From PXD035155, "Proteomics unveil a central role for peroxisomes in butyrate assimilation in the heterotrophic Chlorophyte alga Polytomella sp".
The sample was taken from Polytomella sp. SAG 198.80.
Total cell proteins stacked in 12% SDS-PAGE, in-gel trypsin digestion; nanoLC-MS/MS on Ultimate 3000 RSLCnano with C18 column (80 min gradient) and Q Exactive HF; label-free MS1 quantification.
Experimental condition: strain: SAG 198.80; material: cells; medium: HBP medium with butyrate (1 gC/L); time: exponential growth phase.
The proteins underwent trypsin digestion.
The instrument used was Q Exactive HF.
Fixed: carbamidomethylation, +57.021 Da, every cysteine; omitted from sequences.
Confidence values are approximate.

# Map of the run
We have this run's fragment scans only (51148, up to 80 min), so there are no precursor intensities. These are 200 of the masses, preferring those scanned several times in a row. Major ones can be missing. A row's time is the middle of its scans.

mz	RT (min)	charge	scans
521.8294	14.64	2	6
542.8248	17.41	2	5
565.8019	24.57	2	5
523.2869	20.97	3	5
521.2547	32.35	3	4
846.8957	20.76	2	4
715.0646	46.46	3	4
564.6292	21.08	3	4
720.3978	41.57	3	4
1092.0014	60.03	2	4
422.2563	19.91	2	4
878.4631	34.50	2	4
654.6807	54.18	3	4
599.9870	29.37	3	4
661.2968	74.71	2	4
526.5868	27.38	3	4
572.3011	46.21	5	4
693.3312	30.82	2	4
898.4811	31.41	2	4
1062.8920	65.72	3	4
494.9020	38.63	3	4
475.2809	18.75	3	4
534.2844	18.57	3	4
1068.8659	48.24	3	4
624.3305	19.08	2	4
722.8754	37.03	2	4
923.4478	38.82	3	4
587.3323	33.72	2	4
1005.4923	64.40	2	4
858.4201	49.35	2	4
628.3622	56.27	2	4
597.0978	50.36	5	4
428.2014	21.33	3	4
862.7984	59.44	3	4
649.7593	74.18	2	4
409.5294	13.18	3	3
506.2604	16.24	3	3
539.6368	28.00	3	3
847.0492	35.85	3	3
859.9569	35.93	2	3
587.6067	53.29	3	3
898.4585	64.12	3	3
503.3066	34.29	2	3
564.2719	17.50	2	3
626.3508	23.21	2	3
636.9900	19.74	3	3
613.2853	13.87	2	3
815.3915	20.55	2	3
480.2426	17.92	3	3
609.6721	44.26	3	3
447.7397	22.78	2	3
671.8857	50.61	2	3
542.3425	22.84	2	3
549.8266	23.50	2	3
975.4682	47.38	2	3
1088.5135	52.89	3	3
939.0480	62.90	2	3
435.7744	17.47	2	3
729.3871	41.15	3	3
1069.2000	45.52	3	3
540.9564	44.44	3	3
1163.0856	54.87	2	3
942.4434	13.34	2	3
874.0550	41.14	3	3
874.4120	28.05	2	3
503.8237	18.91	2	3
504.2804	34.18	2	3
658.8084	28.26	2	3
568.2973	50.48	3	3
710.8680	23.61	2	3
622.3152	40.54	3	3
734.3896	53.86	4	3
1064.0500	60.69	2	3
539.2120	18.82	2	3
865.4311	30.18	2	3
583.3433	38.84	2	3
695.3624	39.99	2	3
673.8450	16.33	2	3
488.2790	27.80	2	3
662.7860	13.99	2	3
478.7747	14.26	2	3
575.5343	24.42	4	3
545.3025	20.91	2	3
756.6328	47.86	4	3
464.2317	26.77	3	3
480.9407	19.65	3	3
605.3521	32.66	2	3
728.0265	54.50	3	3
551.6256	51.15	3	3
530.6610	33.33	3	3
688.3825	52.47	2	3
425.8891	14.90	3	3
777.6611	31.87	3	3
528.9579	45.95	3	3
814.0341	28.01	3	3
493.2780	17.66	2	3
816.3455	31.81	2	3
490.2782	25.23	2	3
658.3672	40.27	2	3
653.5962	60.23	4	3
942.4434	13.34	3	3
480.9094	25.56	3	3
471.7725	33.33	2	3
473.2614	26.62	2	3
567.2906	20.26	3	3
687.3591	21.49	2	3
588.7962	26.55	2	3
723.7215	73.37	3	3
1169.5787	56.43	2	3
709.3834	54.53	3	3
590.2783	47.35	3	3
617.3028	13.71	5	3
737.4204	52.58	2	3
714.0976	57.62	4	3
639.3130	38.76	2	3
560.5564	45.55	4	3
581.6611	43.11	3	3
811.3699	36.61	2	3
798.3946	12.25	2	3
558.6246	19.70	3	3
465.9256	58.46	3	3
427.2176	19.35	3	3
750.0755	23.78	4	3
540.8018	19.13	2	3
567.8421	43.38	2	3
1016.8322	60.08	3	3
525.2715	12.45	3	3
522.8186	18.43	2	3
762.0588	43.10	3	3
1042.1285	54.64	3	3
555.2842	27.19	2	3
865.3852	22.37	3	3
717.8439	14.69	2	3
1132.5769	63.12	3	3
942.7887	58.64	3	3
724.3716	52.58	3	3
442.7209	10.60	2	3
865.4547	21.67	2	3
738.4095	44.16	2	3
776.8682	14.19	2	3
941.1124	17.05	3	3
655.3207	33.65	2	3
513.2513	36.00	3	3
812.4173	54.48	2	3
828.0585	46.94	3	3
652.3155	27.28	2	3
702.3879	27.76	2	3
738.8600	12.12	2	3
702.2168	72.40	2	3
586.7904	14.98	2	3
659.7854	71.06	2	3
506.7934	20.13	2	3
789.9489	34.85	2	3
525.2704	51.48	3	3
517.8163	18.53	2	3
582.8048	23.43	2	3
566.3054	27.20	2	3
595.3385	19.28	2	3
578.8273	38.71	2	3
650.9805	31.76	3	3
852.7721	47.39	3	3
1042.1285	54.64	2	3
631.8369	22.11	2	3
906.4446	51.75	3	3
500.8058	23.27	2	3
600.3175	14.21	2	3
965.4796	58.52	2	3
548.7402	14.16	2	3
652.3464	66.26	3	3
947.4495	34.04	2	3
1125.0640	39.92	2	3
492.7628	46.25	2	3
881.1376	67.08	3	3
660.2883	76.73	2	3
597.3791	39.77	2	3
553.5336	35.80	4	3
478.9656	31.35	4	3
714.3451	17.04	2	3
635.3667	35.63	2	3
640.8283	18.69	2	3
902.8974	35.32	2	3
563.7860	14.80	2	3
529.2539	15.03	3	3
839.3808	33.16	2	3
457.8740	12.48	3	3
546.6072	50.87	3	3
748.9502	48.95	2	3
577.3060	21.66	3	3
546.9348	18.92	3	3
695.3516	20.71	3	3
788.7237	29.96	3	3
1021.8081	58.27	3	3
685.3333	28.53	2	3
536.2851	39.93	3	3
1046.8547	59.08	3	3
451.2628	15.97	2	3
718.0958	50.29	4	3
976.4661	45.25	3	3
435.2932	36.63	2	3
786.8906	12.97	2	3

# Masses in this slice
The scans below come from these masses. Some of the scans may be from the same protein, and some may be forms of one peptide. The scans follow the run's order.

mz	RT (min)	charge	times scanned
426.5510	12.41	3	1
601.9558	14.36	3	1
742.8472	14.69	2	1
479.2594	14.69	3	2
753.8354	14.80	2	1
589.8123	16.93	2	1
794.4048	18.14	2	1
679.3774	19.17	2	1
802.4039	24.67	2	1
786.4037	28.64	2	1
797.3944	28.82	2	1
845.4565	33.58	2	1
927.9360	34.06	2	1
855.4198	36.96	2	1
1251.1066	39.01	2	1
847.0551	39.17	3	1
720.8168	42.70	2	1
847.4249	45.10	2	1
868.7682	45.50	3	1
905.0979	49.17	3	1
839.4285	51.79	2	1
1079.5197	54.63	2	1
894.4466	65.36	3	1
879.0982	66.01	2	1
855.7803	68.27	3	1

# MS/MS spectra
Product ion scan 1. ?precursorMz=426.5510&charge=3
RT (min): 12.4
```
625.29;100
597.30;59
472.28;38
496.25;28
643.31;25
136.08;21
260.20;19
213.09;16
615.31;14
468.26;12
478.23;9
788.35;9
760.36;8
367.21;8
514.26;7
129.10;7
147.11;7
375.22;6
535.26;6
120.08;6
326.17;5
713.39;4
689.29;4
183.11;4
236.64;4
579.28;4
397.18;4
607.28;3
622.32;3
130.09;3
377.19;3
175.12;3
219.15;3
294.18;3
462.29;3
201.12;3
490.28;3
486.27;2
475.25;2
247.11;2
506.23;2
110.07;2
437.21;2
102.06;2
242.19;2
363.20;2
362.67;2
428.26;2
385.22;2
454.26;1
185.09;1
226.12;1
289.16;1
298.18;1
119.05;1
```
Ion assignments: 625.29 [b5-H2O]; 472.28 [y4]; 496.25 [b4-H2O]; 643.31 [b5]; 136.08 [immonium Y]; 260.20 [y2]; 213.09 [internal PD]; 615.31 [a5]; 788.35 [b6-H2O]; 367.21 [b3-H2O]; 514.26 [b4]; 129.10 [y1-H2O]; 147.11 [y1]; 375.22 [y3]; 326.17 [internal PDI]; 236.64 [y4++]; 130.09 [y1-NH3]; 201.12 [a2]; 486.27 [a4]; 102.06 [a1]; 242.19 [y2-H2O]; 385.22 [b3]; 454.26 [y4-H2O]; 185.09 [internal PD-CO]
Rank 1: EVREEYPDIK
Estimated probability: 99%

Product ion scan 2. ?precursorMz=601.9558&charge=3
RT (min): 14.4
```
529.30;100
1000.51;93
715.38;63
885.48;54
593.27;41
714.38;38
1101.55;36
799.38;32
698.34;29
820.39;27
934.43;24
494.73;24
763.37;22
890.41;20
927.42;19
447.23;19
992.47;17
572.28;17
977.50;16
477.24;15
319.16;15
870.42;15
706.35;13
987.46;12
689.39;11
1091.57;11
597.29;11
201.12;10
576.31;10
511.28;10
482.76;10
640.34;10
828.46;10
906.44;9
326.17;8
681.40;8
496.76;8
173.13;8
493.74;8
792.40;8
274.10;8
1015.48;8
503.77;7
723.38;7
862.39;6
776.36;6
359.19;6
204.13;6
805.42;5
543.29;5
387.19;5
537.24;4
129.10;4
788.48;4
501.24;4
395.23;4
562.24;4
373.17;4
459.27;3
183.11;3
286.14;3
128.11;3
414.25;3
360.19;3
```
Ion assignments: 593.27 [b5]; 799.38 [y7]; 698.34 [y6]; 820.39 [b8]; 934.43 [b9]; 494.73 [b10-NH3++]; 763.37 [b7]; 870.42 [y8]; 706.35 [b6]; 987.46 [b10-H2O]; 597.29 [y5]; 906.44 [a9]; 792.40 [a8]; 274.10 [internal TGD]; 387.19 [internal TGDL]; 129.10 [y1-H2O]; 395.23 [y3]; 286.14 [internal GDL]
Rank 1: YRTGDLGGNATTSDFTK
Estimated probability: 99%

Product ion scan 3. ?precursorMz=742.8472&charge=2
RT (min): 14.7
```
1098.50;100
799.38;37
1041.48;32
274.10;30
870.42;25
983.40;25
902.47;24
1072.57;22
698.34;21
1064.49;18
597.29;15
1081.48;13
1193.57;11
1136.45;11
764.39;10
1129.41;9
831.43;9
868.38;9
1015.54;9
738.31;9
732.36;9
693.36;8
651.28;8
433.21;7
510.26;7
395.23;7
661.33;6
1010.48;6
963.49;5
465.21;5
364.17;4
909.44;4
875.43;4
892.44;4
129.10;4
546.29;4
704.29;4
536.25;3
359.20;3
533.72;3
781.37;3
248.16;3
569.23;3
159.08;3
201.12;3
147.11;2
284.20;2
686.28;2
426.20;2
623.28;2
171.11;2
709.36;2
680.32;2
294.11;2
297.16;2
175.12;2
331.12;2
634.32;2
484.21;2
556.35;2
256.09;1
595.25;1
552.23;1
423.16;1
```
Compared with scan 2, the neutral mass is about 319.17 Da lighter. Recurring here: that scan's y3, y5, y6, y7 and y8. Shifted by that mass: scan 2's b5 to 274.10 (b3 here).
Ion assignments: 1098.50 [y11]; 799.38 [y7]; 1041.48 [y10]; 274.10 [b3]; 870.42 [y8]; 698.34 [y6]; 597.29 [y5]; 1081.48 [y11-NH3]; 1193.57 [y12-H2O]; 510.26 [y4]; 395.23 [y3]; 129.10 [y1-H2O]; 781.37 [y7-H2O]; 248.16 [y2]; 159.08 [b2]; 147.11 [y1]; 426.20 [b5-H2O]; 171.11 [internal LG]; 256.09 [b3-H2O]
Rank 1: TGDLGGNATTSDFTK
Estimated probability: 99%
Apparently also in the isolation window: KADVGIAVAGATDAAR (2+, m/z 743.41): 175.12 [y1]; 661.33 [y7]; 831.43 [y9]; 902.47 [y10]; 1072.57 [y12]

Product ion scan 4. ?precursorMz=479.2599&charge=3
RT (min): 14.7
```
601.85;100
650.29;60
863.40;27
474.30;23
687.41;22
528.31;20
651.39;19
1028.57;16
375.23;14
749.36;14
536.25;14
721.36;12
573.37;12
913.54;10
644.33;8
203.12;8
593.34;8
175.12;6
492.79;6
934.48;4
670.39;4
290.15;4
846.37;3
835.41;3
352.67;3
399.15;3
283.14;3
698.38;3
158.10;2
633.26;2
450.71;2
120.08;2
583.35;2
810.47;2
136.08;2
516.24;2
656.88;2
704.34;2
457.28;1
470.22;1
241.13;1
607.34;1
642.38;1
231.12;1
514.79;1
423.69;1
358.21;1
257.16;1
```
Ion assignments: 650.29 [b5]; 863.40 [b7]; 474.30 [y4]; 687.41 [y6]; 375.23 [y3]; 749.36 [b6]; 536.25 [b4]; 721.36 [a6]; 573.37 [y5]; 175.12 [y1]; 670.39 [y6-NH3]; 846.37 [b7-NH3]; 835.41 [a7]; 633.26 [b5-NH3]; 136.08 [immonium Y]; 457.28 [y4-NH3]; 241.13 [b2-NH3]; 423.69 [b7-NH3++]; 358.21 [y3-NH3]; 257.16 [y2-NH3]
Rank 1: TRYDNVNVVTVR
Estimated probability: 99%

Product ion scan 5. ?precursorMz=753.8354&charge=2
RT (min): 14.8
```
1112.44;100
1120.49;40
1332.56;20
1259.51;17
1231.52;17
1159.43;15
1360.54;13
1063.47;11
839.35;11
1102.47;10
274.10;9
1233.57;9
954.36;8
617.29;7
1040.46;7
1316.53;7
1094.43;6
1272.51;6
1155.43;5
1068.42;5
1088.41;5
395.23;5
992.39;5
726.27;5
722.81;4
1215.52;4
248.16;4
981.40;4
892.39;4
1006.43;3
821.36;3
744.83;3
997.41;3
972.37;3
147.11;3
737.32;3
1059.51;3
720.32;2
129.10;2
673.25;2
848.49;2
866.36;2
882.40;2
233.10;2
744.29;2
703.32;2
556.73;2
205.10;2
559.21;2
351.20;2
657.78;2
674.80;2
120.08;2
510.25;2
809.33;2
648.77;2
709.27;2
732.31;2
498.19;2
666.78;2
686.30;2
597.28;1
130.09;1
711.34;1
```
Ion assignments: none made
Rank 1: not identified

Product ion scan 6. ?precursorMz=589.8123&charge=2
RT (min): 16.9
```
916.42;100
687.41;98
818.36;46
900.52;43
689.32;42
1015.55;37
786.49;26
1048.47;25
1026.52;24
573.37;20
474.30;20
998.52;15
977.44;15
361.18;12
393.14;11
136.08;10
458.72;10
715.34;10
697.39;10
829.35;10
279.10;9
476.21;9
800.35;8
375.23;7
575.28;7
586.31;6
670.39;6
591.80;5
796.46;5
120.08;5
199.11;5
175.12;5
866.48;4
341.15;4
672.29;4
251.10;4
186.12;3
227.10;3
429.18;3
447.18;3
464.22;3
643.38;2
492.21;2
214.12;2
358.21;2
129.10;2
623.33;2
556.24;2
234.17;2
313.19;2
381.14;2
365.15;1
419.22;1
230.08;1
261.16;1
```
Compared with scan 4, this peptide measures about 257.15 Da lighter. Shared peaks include scan 4's y1, y3, y4, y5 and y6. Moved by the same mass: scan 4's b4 to 279.10 (b2 here), b5 to 393.14 (b3 here), b6 to 492.21 (b4 here).
Ion assignments: 687.41 [y6]; 900.52 [y8]; 1015.55 [y9]; 786.49 [y7]; 573.37 [y5]; 474.30 [y4]; 998.52 [y9-NH3]; 393.14 [b3]; 136.08 [immonium Y]; 279.10 [b2]; 375.23 [y3]; 670.39 [y6-NH3]; 175.12 [y1]; 251.10 [a2]; 186.12 [internal NV-CO]; 492.21 [b4]; 214.12 [internal NV]; 358.21 [y3-NH3]; 313.19 [internal VNV]; 365.15 [a3]; 230.08 [internal DN]
Rank 1: YDNVNVVTVR
Estimated probability: 99%

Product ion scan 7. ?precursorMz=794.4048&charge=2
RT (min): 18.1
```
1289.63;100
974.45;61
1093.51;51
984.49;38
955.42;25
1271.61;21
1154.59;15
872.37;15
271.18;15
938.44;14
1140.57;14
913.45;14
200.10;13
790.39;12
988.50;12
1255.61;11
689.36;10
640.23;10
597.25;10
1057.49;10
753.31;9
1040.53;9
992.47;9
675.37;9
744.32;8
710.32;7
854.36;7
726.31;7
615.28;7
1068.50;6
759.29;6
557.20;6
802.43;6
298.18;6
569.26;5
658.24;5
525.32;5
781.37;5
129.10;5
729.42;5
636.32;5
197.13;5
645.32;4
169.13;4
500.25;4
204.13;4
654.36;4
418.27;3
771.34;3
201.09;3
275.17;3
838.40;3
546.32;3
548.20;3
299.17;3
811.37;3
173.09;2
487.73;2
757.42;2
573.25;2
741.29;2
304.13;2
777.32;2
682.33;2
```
Ion assignments: 1289.63 [y11]; 974.45 [y8-H2O]; 1093.51 [y9]; 271.18 [a4]; 913.45 [b9]; 200.10 [b3]; 790.39 [y7]; 992.47 [y8]; 675.37 [y6]; 744.32 [internal PVTW[+15.9949]DE]; 615.28 [internal PVTW[+15.9949]D]; 298.18 [internal PVT]; 129.10 [y1-H2O]; 636.32 [y11-H2O++]; 197.13 [internal VP]; 645.32 [y11++]; 169.13 [internal VP-CO]; 500.25 [internal PVTW[+15.9949]]; 204.13 [y2]; 418.27 [y4]; 546.32 [y5]; 548.20 [internal TW[+15.9949]DE]; 299.17 [b4]; 487.73 [y8-H2O++]; 304.13 [internal TW[+15.9949]]
Rank 1: AAGVPVTW[+15.9949]DEQTIGK
Estimated probability: 90%

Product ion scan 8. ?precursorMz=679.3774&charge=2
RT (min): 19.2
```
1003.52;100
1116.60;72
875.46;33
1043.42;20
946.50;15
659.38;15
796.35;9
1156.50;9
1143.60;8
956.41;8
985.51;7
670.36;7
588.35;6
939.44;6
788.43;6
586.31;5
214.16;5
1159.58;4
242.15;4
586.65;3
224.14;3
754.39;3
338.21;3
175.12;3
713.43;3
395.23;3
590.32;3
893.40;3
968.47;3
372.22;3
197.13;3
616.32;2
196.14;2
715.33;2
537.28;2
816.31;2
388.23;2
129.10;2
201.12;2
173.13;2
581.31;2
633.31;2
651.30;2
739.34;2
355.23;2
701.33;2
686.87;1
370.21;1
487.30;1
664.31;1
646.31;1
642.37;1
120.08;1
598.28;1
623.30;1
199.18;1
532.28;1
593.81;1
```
Ion assignments: 1003.52 [y10]; 1116.60 [y11]; 875.46 [y8]; 946.50 [y9]; 659.38 [y6]; 985.51 [y10-H2O]; 670.36 [prec-H2O++]; 588.35 [y5]; 788.43 [y7]; 214.16 [a2]; 242.15 [b2]; 224.14 [b2-H2O]; 338.21 [b3-NH3]; 175.12 [y1]; 395.23 [b4-NH3]; 388.23 [y3]; 201.12 [internal TV]; 173.13 [internal TV-CO]; 355.23 [b3]; 487.30 [y4]
Rank 1: QLIGASEATVVNR
Estimated probability: 99%

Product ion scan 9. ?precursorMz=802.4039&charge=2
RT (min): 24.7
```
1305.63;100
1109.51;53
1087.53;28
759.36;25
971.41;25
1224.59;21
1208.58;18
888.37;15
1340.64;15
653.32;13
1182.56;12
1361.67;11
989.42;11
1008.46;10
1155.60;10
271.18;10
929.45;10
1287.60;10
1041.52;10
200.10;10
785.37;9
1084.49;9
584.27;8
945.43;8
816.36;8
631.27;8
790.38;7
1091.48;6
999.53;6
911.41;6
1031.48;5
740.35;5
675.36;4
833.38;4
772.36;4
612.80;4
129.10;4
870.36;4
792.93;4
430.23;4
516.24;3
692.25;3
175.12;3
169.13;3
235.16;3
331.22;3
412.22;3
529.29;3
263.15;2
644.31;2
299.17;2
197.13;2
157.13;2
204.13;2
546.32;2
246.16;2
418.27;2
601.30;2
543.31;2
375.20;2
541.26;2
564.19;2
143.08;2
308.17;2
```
Against scan 7, this peptide measures about 16.00 Da heavier. Shared peaks include that scan's b3, b4, y2, y4, y5 and y6. Moved by the same mass, divided by the ion's charge: that scan's y8 to 1008.46, y9 to 1109.51, y11 to 1305.63, y11++ to 653.32.
Ion assignments: 1305.63 [y11]; 1109.51 [y9]; 1208.58 [y10]; 653.32 [y11++]; 1008.46 [y8]; 271.18 [a4]; 200.10 [b3]; 631.27 [internal PVTW[+31.9898]D]; 675.36 [y6]; 129.10 [y1-H2O]; 516.24 [internal PVTW[+31.9898]]; 169.13 [internal VP-CO]; 529.29 [y5-NH3]; 644.31 [y11-H2O++]; 299.17 [b4]; 197.13 [internal VP]; 204.13 [y2]; 546.32 [y5]; 418.27 [y4]; 564.19 [internal TW[+31.9898]DE]; 143.08 [b2]
Rank 1: AAGVPVTW[+31.9898]DEQTIGK
Estimated probability: 90%

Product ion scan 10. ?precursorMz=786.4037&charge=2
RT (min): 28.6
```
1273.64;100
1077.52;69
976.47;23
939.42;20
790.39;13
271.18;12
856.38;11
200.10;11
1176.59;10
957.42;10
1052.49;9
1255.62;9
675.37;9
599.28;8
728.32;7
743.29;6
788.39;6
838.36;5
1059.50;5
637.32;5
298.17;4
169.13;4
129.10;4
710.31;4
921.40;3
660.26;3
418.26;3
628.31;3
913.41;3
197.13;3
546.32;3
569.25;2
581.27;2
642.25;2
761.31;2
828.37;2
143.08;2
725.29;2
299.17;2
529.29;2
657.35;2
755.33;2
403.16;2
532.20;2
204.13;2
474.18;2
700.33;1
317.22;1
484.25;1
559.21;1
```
Against scan 7, the neutral mass is about 16.00 Da lighter. The peaks in common include that scan's b3, b4, y2, y4, y5, y6 and y7. Shifted by that mass, divided by the ion's charge: scan 7's y8 to 976.47, y9 to 1077.52, y11 to 1273.64, y11++ to 637.32.
Ion assignments: 1273.64 [y11]; 1077.52 [y9]; 976.47 [y8]; 790.39 [y7]; 271.18 [a4]; 200.10 [b3]; 1176.59 [y10]; 675.37 [y6]; 599.28 [internal PVTWD]; 728.32 [internal PVTWDE]; 1059.50 [y9-H2O]; 637.32 [y11++]; 298.17 [internal PVT]; 169.13 [internal VP-CO]; 129.10 [y1-H2O]; 418.26 [y4]; 628.31 [y11-H2O++]; 197.13 [internal VP]; 546.32 [y5]; 143.08 [b2]; 299.17 [b4]; 529.29 [y5-NH3]; 657.35 [y6-H2O]; 403.16 [internal TWD]; 532.20 [internal TWDE]; 204.13 [y2]; 474.18 [internal DEQT]; 317.22 [y3]; 484.25 [internal PVTW]; 559.21 [internal WDEQ]
Rank 1: AAGVPVTWDEQTIGK
Estimated probability: 99%

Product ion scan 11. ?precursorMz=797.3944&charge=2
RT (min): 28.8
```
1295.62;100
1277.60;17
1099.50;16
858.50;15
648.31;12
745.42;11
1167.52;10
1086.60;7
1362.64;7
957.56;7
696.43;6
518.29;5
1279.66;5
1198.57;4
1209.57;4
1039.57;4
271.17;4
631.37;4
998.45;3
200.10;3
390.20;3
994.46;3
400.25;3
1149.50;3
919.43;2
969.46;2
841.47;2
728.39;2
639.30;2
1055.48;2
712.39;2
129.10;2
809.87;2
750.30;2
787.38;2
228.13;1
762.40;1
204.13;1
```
Compared with scan 10, the neutral mass is about 21.98 Da heavier. Recurring here: that scan's b3 and y2. Shifted by that mass, divided by the ion's charge: scan 10's y8 to 998.45, y9 to 1099.50, y10 to 1198.57, y11 to 1295.62, y11++ to 648.31.
Ion assignments: 1295.62 [y11]; 1099.50 [y9]; 648.31 [y11++]; 1198.57 [y10]; 998.45 [y8]; 200.10 [b3]; 400.25 [y4-H2O]; 919.43 [b9]; 129.10 [y1-H2O]; 750.30 [internal PVTWD[+21.9819]E]; 228.13 [internal AGV]; 204.13 [y2]
Rank 1: AAGVPVTWDEQTIGK and a sodium ion in place of a proton (+21.982 Da), position not fixed by the fragments
Estimated probability: 90%

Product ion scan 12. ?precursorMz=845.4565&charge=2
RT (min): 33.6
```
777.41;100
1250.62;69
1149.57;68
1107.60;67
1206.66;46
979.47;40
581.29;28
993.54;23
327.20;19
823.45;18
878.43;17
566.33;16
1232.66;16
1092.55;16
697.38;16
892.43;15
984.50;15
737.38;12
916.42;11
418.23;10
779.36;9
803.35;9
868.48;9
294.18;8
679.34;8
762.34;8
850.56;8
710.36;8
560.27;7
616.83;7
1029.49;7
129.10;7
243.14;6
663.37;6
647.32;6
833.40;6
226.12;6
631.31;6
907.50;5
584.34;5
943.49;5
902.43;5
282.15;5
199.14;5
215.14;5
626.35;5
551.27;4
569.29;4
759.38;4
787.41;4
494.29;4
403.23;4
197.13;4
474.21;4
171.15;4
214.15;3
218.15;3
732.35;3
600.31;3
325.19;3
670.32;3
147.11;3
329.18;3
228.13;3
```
Ion assignments: 777.41 [y7]; 1250.62 [y12]; 1149.57 [y11]; 979.47 [y9]; 581.29 [y5]; 327.20 [b3]; 1092.55 [y10]; 892.43 [y8]; 737.38 [y14-H2O++]; 418.23 [y4]; 560.27 [internal PVYAE]; 129.10 [y1-H2O]; 631.31 [internal PVYAEA]; 199.14 [b2]; 215.14 [internal LT]; 787.41 [y15-NH3++]; 197.13 [internal PV]; 171.15 [a2]; 218.15 [y2]; 147.11 [y1]; 329.18 [y3-H2O]; 228.13 [internal VQ]
Rank 1: VVQLTGLSDPVYAEAK
Estimated probability: 99%

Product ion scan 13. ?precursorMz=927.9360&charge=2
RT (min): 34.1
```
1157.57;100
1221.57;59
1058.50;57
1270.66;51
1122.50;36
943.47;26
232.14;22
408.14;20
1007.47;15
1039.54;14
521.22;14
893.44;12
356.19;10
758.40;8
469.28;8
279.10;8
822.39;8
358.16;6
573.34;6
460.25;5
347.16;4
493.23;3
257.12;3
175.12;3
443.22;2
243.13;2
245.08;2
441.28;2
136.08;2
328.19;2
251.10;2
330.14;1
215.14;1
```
Ion assignments: 1157.57 [y10-CH4SO]; 1221.57 [y10]; 1058.50 [y9-CH4SO]; 1270.66 [y11-CH4SO]; 1122.50 [y9]; 943.47 [y8-CH4SO]; 408.14 [b3]; 1007.47 [y8]; 521.22 [b4]; 893.44 [y7]; 758.40 [y6-CH4SO]; 279.10 [b2]; 822.39 [y6]; 358.16 [internal DEL]; 493.23 [a4]; 175.12 [y1]; 136.08 [immonium Y]; 251.10 [a2]
Rank 1: YDELIVDNACM[+15.9949]QLVR
Estimated probability: 99%

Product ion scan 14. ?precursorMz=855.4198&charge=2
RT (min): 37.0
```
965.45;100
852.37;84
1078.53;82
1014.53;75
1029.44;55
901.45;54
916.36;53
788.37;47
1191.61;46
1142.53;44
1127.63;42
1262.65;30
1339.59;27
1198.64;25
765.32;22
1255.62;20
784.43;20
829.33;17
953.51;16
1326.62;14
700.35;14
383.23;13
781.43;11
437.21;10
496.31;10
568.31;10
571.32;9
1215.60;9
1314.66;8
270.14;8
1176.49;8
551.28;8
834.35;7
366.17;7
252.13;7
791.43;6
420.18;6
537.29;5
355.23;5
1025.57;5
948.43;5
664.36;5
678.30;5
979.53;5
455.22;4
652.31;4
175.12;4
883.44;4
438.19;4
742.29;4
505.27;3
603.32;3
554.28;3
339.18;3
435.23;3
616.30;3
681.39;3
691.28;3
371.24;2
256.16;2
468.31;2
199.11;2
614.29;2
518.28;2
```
Ion assignments: 965.45 [y8-CH4SO]; 852.37 [y7-CH4SO]; 1078.53 [y9-CH4SO]; 1029.44 [y8]; 916.36 [y7]; 1191.61 [y10-CH4SO]; 1142.53 [y9]; 1262.65 [y11-CH4SO]; 1255.62 [y10]; 829.33 [y6]; 1326.62 [y11]; 383.23 [internal PTAL]; 437.21 [b5-H2O]; 568.31 [b6]; 270.14 [internal PTA]; 551.28 [b6-NH3]; 366.17 [b4-H2O]; 252.13 [internal PTA-H2O]; 664.36 [b7-NH3]; 678.30 [y5-CH4SO]; 455.22 [b5]; 175.12 [y1]; 438.19 [b5-NH3]; 742.29 [y5]; 435.23 [y3]; 681.39 [b7]; 371.24 [y3-CH4SO]
Rank 1: ANPTALLLSSCM[+15.9949]M[+15.9949]LR
Estimated probability: 99%

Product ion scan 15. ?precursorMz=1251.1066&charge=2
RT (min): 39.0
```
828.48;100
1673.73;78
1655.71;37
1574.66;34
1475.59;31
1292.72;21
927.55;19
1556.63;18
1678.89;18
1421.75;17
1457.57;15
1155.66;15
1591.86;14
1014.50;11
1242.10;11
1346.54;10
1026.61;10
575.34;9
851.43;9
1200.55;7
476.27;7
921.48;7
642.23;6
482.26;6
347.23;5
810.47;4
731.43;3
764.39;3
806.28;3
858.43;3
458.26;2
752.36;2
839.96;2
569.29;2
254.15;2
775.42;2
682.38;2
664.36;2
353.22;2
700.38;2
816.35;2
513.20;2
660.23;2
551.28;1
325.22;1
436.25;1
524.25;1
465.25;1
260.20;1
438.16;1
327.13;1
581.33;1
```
Ion assignments: 828.48 [y8]; 1673.73 [b15]; 1655.71 [b15-H2O]; 1574.66 [b14]; 1475.59 [b13]; 1292.72 [y12]; 927.55 [y9]; 1556.63 [b14-H2O]; 1678.89 [y16]; 1421.75 [y13]; 1457.57 [b13-H2O]; 1155.66 [y11]; 1591.86 [y15]; 1242.10 [prec-H2O++]; 1346.54 [b12]; 1026.61 [y10]; 575.34 [y5]; 476.27 [y4]; 921.48 [y17++]; 642.23 [b6-H2O]; 482.26 [internal PGVVE]; 347.23 [y3]; 810.47 [y8-H2O]; 731.43 [y7]; 806.28 [b7-NH3]; 458.26 [y4-H2O]; 839.96 [y16++]; 569.29 [internal PGVVES]; 254.15 [internal VPG]; 353.22 [internal VVPG]; 513.20 [b5-H2O]; 260.20 [y2]; 327.13 [b3-H2O]
Rank 1: ENTEGEYSGLEHEVVPGVVESLK
Estimated probability: 99%

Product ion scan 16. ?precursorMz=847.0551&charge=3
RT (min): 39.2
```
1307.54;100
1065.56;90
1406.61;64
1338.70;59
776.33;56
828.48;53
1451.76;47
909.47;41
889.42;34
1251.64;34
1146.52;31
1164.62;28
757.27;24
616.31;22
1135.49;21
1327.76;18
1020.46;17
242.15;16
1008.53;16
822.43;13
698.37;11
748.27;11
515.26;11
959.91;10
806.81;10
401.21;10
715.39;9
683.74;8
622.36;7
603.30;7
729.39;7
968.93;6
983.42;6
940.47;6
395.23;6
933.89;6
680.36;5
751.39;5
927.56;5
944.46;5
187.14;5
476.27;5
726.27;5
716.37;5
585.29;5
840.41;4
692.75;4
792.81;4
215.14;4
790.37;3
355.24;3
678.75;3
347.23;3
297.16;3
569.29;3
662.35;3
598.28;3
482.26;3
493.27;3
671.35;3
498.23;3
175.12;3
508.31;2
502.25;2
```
Ion assignments: 828.48 [y8]; 757.27 [b13++]; 748.27 [b13-H2O++]; 806.81 [b14++]; 683.74 [b12-H2O++]; 940.47 [y17++]; 927.56 [y9]; 476.27 [y4]; 692.75 [b12++]; 347.23 [y3]
Rank 1: ENTEGEYSGLEHEVVPGVVESLK plus a calcium ion in place of two protons (+37.947 Da), site not determined
Estimated probability: 40%
Next best: something else, 60%

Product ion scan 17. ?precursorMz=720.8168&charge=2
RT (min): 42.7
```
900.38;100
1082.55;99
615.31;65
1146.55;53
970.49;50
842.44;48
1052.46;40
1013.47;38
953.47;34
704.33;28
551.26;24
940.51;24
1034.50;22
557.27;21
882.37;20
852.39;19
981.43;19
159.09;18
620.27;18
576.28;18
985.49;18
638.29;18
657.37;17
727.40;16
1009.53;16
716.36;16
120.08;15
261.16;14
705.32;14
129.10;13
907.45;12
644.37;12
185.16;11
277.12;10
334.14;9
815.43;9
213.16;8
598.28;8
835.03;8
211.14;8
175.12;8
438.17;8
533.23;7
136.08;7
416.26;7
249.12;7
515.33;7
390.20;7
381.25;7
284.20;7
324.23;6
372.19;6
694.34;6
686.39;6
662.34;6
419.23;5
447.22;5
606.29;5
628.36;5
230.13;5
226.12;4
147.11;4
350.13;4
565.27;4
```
Ion assignments: 1052.46 [y8]; 852.39 [y6]; 981.43 [y7]; 159.09 [immonium W]; 576.28 [y4]; 120.08 [immonium F]; 261.16 [y2]; 705.32 [y5]; 129.10 [y1-H2O]; 390.20 [y3]; 372.19 [y3-H2O]; 147.11 [y1]
Rank 1: AMWAEFEWENK
Estimated probability: 99%

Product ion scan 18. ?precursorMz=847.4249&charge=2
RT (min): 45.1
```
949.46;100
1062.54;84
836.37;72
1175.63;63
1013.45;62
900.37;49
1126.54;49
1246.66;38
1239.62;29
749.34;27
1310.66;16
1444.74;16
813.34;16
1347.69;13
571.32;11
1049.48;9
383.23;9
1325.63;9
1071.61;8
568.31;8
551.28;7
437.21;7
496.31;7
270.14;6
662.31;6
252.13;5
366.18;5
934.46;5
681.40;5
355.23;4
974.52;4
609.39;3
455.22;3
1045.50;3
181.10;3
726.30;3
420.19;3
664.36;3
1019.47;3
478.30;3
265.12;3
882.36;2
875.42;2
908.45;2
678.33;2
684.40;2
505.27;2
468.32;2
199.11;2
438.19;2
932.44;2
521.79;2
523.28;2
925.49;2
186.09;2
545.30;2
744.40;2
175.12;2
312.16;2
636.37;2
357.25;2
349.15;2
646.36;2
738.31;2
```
Against scan 14, the neutral mass is about 15.99 Da lighter. The peaks in common include that scan's b5, b6, b7 and y1. Shifted by that mass: that scan's y5 to 726.30, y6 to 813.34, y7 to 900.37, y8 to 1013.45, y9 to 1126.54.
Ion assignments: 949.46 [y8-CH4SO]; 1062.54 [y9-CH4SO]; 836.37 [y7-CH4SO]; 1175.63 [y10-CH4SO]; 1013.45 [y8]; 900.37 [y7]; 1126.54 [y9]; 1246.66 [y11-CH4SO]; 1239.62 [y10]; 749.34 [y6-CH4SO]; 1310.66 [y11]; 813.34 [y6]; 383.23 [internal PTAL]; 568.31 [b6]; 551.28 [b6-NH3]; 437.21 [b5-H2O]; 496.31 [internal PTALL]; 270.14 [internal PTA]; 662.31 [y5-CH4SO]; 252.13 [internal PTA-H2O]; 366.18 [b4-H2O]; 681.40 [b7]; 455.22 [b5]; 726.30 [y5]; 664.36 [b7-NH3]; 882.36 [y7-H2O]; 438.19 [b5-NH3]; 186.09 [b2]; 175.12 [y1]
Rank 1: ANPTALLLSSCMM[+15.9949]LR
Estimated probability: 55%
Next best: ANPTALLLSSCM[+15.9949]MLR, 45%
Positional isomers that this scan does not fully resolve.

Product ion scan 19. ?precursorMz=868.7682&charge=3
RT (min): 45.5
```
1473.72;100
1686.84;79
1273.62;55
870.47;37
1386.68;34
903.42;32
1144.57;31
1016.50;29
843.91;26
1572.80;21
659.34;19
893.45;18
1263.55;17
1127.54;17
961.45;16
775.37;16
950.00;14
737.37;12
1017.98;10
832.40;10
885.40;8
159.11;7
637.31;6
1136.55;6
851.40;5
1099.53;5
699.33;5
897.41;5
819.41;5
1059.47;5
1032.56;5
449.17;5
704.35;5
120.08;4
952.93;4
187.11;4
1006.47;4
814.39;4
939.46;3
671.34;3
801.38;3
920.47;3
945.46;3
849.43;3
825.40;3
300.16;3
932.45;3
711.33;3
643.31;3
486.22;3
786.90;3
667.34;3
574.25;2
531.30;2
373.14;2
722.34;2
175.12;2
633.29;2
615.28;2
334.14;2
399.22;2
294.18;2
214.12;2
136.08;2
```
Ion assignments: 1473.72 [y12]; 1686.84 [y14]; 1273.62 [y10]; 1386.68 [y11]; 903.42 [y7]; 1144.57 [y9]; 1016.50 [y8]; 843.91 [y14++]; 1572.80 [y13]; 893.45 [y15++]; 1127.54 [y9-NH3]; 775.37 [y6]; 950.00 [y16++]; 737.37 [y12++]; 159.11 [a2]; 637.31 [y10++]; 449.17 [internal FGED]; 120.08 [immonium F]; 187.11 [b2]; 801.38 [b8-H2O]; 300.16 [internal DAL]; 643.31 [y5-NH3]; 486.22 [internal LQDE]; 786.90 [y13++]; 531.30 [y4]; 175.12 [y1]; 334.14 [internal FGE]; 399.22 [internal DALV]; 214.12 [internal VN]
Rank 1: SVFGEDALVNVSLEQLQDENNKR
Estimated probability: 99%

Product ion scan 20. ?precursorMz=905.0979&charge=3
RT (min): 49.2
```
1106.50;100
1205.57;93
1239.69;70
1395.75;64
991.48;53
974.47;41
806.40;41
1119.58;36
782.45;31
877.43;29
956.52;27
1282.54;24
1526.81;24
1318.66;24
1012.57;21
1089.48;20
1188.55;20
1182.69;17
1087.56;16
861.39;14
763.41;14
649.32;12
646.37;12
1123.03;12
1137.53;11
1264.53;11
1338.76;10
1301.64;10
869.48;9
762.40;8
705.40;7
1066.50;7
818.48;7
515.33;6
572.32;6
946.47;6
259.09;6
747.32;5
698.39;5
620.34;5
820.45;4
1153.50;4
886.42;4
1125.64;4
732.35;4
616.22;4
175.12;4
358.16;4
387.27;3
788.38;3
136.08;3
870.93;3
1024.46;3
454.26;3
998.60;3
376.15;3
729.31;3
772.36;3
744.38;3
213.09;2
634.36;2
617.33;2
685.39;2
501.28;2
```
Ion assignments: 1106.50 [y9]; 1205.57 [y10]; 991.48 [y8]; 806.40 [y6]; 877.43 [y7]; 1282.54 [b10]; 1318.66 [y11]; 1089.48 [y9-NH3]; 1188.55 [y10-NH3]; 646.37 [y5]; 1264.53 [b10-H2O]; 1301.64 [y11-NH3]; 515.33 [y4]; 259.09 [b2]; 747.32 [b6]; 1153.50 [b9]; 732.35 [internal PDIKYD]; 616.22 [b5-H2O]; 175.12 [y1]; 358.16 [internal DEL]; 387.27 [y3]; 136.08 [immonium Y]; 454.26 [internal PDIK]; 376.15 [internal YPD]; 729.31 [b6-H2O]; 213.09 [internal PD]; 617.33 [internal PDIKY]
Rank 1: EEYPDIKYDELIVDNACMQLVR
Estimated probability: 99%

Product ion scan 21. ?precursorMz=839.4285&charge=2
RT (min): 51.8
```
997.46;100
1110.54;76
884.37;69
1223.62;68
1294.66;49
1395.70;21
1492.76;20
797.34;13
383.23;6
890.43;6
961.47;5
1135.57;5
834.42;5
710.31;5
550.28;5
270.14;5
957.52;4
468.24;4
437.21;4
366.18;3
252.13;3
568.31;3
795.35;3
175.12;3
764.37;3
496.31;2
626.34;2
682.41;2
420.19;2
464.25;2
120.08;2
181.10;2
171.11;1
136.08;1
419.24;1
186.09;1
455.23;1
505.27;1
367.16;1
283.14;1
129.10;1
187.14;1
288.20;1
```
Compared with scan 14, the neutral mass is about 31.98 Da lighter. Shared peaks include that scan's b5, b6 and y1. Shifted by that mass: scan 14's y5 to 710.31, y6 to 797.34, y7 to 884.37, y8 to 997.46, y9 to 1110.54.
Ion assignments: 997.46 [y8]; 1110.54 [y9]; 884.37 [y7]; 1223.62 [y10]; 1294.66 [y11]; 1395.70 [y12]; 1492.76 [y13]; 797.34 [y6]; 383.23 [internal PTAL]; 710.31 [y5]; 550.28 [y4]; 270.14 [internal PTA]; 437.21 [b5-H2O]; 366.18 [b4-H2O]; 252.13 [internal PTA-H2O]; 568.31 [b6]; 175.12 [y1]; 496.31 [internal PTALL]; 419.24 [y3]; 186.09 [b2]; 455.23 [b5]; 367.16 [b4-NH3]; 283.14 [b3]; 288.20 [y2]
Rank 1: ANPTALLLSSCMMLR
Estimated probability: 99%

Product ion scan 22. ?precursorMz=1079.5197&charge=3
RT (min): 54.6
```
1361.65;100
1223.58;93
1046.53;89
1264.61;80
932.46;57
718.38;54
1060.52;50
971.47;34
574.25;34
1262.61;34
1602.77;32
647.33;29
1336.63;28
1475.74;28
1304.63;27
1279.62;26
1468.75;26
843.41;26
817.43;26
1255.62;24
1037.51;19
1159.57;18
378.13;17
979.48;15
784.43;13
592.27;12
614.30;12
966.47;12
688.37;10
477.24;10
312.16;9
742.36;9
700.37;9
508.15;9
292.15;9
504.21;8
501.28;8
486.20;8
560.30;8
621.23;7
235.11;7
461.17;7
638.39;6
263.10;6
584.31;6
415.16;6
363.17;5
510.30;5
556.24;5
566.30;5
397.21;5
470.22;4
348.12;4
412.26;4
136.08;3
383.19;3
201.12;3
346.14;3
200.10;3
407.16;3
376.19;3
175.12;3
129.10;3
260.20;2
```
Ion assignments: none made
Rank 1: no confident match

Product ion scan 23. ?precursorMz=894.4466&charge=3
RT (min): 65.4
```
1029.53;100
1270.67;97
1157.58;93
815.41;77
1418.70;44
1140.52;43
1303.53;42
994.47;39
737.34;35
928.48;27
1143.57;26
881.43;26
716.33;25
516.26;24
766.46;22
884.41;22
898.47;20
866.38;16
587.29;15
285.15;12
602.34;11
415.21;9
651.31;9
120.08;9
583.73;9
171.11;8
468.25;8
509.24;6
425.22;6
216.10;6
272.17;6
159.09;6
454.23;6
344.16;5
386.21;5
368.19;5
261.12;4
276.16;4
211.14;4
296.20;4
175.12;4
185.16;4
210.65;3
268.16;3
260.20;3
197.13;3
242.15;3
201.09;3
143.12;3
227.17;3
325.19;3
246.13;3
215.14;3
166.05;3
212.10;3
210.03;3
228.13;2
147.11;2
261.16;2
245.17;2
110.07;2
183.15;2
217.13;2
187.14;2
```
Ion assignments: 1029.53 [y9]; 1270.67 [y11]; 1157.58 [y10]; 815.41 [y7]; 928.48 [y8]; 881.43 [y15-NH3++]; 716.33 [y6]; 516.26 [y4]; 587.29 [y5]; 285.15 [y5-H2O++]; 415.21 [y3]; 120.08 [immonium F]; 171.11 [b2]; 468.25 [b5-NH3]; 509.24 [internal PYTF]; 216.10 [internal NT]; 261.12 [y2-NH3]; 197.13 [internal TI-H2O]; 242.15 [internal LQ]; 201.09 [internal EA]; 143.12 [a2]; 215.14 [internal TI]; 147.11 [y1]; 261.16 [internal FL]; 110.07 [immonium H]; 187.14 [internal TI-CO]
Rank 1: VAVNTAMTDPYTFLQTIVEATHMK
Estimated probability: 90%

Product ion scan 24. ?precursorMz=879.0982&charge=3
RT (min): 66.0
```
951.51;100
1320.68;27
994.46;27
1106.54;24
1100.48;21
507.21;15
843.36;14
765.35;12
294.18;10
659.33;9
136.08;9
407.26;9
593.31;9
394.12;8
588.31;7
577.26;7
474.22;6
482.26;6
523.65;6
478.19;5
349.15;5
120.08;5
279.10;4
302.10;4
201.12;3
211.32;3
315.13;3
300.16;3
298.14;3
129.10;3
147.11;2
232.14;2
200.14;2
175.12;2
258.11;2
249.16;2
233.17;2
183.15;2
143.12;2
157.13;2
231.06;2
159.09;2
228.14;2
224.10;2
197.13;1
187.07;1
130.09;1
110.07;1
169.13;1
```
Ion assignments: 951.51 [y9]; 1106.54 [b10]; 507.21 [internal LYDD]; 765.35 [b7]; 294.18 [y2]; 136.08 [immonium Y]; 407.26 [y3]; 394.12 [internal YDD]; 577.26 [b5]; 478.19 [b4]; 349.15 [b3]; 120.08 [immonium F]; 302.10 [internal DDA]; 201.12 [internal VT]; 315.13 [internal GQE]; 300.16 [internal DAI]; 129.10 [y1-H2O]; 147.11 [y1]; 258.11 [internal QE]; 231.06 [internal DD]; 187.07 [internal DA]; 130.09 [y1-NH3]
Rank 1: YGQEVTSDLLYDDAIASTVDAIFK at M+1
Estimated probability: 90%

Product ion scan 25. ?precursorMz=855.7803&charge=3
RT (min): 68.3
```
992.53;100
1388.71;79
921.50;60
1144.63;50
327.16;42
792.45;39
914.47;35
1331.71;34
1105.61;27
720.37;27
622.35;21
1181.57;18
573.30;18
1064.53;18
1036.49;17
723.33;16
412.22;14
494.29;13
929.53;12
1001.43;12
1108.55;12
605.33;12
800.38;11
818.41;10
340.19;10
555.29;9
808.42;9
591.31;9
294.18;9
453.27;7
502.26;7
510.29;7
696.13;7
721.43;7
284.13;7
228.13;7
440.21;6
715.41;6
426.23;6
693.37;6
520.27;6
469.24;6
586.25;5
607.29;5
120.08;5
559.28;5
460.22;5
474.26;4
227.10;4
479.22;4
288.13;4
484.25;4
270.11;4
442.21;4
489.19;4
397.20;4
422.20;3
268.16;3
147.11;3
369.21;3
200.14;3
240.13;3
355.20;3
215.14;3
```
Ion assignments: 992.53 [y9]; 1388.71 [y13]; 921.50 [y8]; 792.45 [y7]; 914.47 [y18++]; 1331.71 [y12]; 1105.61 [y10]; 720.37 [b7-H2O]; 622.35 [y5]; 573.30 [b6-H2O]; 494.29 [y4]; 605.33 [y5-NH3]; 591.31 [b6]; 294.18 [y2]; 721.43 [y6]; 228.13 [internal VQ]; 440.21 [internal PGDGI]; 120.08 [immonium F]; 460.22 [b5-H2O]; 227.10 [internal PE]; 288.13 [b3-H2O]; 270.11 [internal PGD]; 397.20 [internal IGPE]; 268.16 [internal IGP]; 147.11 [y1]; 200.14 [internal VQ-CO]; 215.14 [internal TL]
Rank 1: AFSATLFPGDGIGPEIAEAVQSIFK
Estimated probability: 99%

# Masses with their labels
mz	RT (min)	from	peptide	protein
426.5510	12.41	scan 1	EVREEYPDIK	Isopropylmalate dehydrogenase-like domain-containing protein (A0A7S0VFD1)
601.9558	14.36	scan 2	YRTGDLGGNATTSDFTK	Isopropylmalate dehydrogenase-like domain-containing protein (A0A7S0VFD1)
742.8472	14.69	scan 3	TGDLGGNATTSDFTK	Isopropylmalate dehydrogenase-like domain-containing protein (A0A7S0VFD1)
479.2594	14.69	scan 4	TRYDNVNVVTVR	Isopropylmalate dehydrogenase-like domain-containing protein (A0A7S0VFD1)
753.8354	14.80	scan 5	unlabelled	-
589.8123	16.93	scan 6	YDNVNVVTVR	Isopropylmalate dehydrogenase-like domain-containing protein (A0A7S0VFD1)
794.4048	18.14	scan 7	AAGVPVTW[+15.9949]DEQTIGK	Isopropylmalate dehydrogenase-like domain-containing protein (A0A7S0VFD1)
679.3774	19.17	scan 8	QLIGASEATVVNR	Coatomer subunit beta (A0A7S0VMM7)
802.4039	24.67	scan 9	AAGVPVTW[+31.9898]DEQTIGK	Isopropylmalate dehydrogenase-like domain-containing protein (A0A7S0VFD1)
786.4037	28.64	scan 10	AAGVPVTWDEQTIGK	Isopropylmalate dehydrogenase-like domain-containing protein (A0A7S0VFD1)
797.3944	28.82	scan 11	AAGVPVTWDEQTIGK with a sodium ion in place of a proton (+21.982 Da); the site is not settled	Isopropylmalate dehydrogenase-like domain-containing protein (A0A7S0VFD1)
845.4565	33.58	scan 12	VVQLTGLSDPVYAEAK	Coatomer subunit beta (A0A7S0VMM7)
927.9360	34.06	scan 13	YDELIVDNACM[+15.9949]QLVR	Isopropylmalate dehydrogenase-like domain-containing protein (A0A7S0VFD1)
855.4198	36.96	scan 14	ANPTALLLSSCM[+15.9949]M[+15.9949]LR	Isopropylmalate dehydrogenase-like domain-containing protein (A0A7S0VFD1)
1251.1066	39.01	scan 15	ENTEGEYSGLEHEVVPGVVESLK	Isopropylmalate dehydrogenase-like domain-containing protein (A0A7S0VFD1)
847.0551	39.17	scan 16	ENTEGEYSGLEHEVVPGVVESLK and a calcium ion in place of two protons (+37.947 Da), position not fixed by the fragments (only a guess)	Isopropylmalate dehydrogenase-like domain-containing protein (A0A7S0VFD1), if the peptide is right
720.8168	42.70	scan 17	AMWAEFEWENK	Coatomer subunit beta (A0A7S0VMM7)
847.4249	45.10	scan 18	ANPTALLLSSCMM[+15.9949]LR (site uncertain)	Isopropylmalate dehydrogenase-like domain-containing protein (A0A7S0VFD1)
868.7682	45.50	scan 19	SVFGEDALVNVSLEQLQDENNKR	Coatomer subunit beta (A0A7S0VMM7)
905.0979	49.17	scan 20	EEYPDIKYDELIVDNACMQLVR	Isopropylmalate dehydrogenase-like domain-containing protein (A0A7S0VFD1)
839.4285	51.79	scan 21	ANPTALLLSSCMMLR	Isopropylmalate dehydrogenase-like domain-containing protein (A0A7S0VFD1)
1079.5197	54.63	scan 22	unlabelled	-
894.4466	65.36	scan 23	VAVNTAMTDPYTFLQTIVEATHMK	Coatomer subunit beta (A0A7S0VMM7)
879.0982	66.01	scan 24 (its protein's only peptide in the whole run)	YGQEVTSDLLYDDAIASTVDAIFK at M+1	Kinesin motor domain-containing protein (A0A7S0VKL0) (rests on one peptide)
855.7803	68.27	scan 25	AFSATLFPGDGIGPEIAEAVQSIFK	Isopropylmalate dehydrogenase-like domain-containing protein (A0A7S0VFD1)

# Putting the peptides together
- Scans 1, 2, 3, 4, 6, 7, 9, 10, 11, 13, 14, 15, 18, 20, 21 and 25: 11 peptides of Isopropylmalate dehydrogenase-like domain-containing protein (PPAR00522_LOCUS17778, A0A7S0VFD1, Polytomella parva). These scans cover residues 28-67, 132-166, 214-238, 299-313 and 337-353 of its 359 residues. Scan 16 may belong here too.
- Scans 8, 12, 17, 19 and 23: 5 peptides of Coatomer subunit beta (PPAR00522_LOCUS18182, A0A7S0VMM7, Polytomella parva). These scans cover residues 84-96, 385-400, 511-545 and 568-590 of its 634 residues.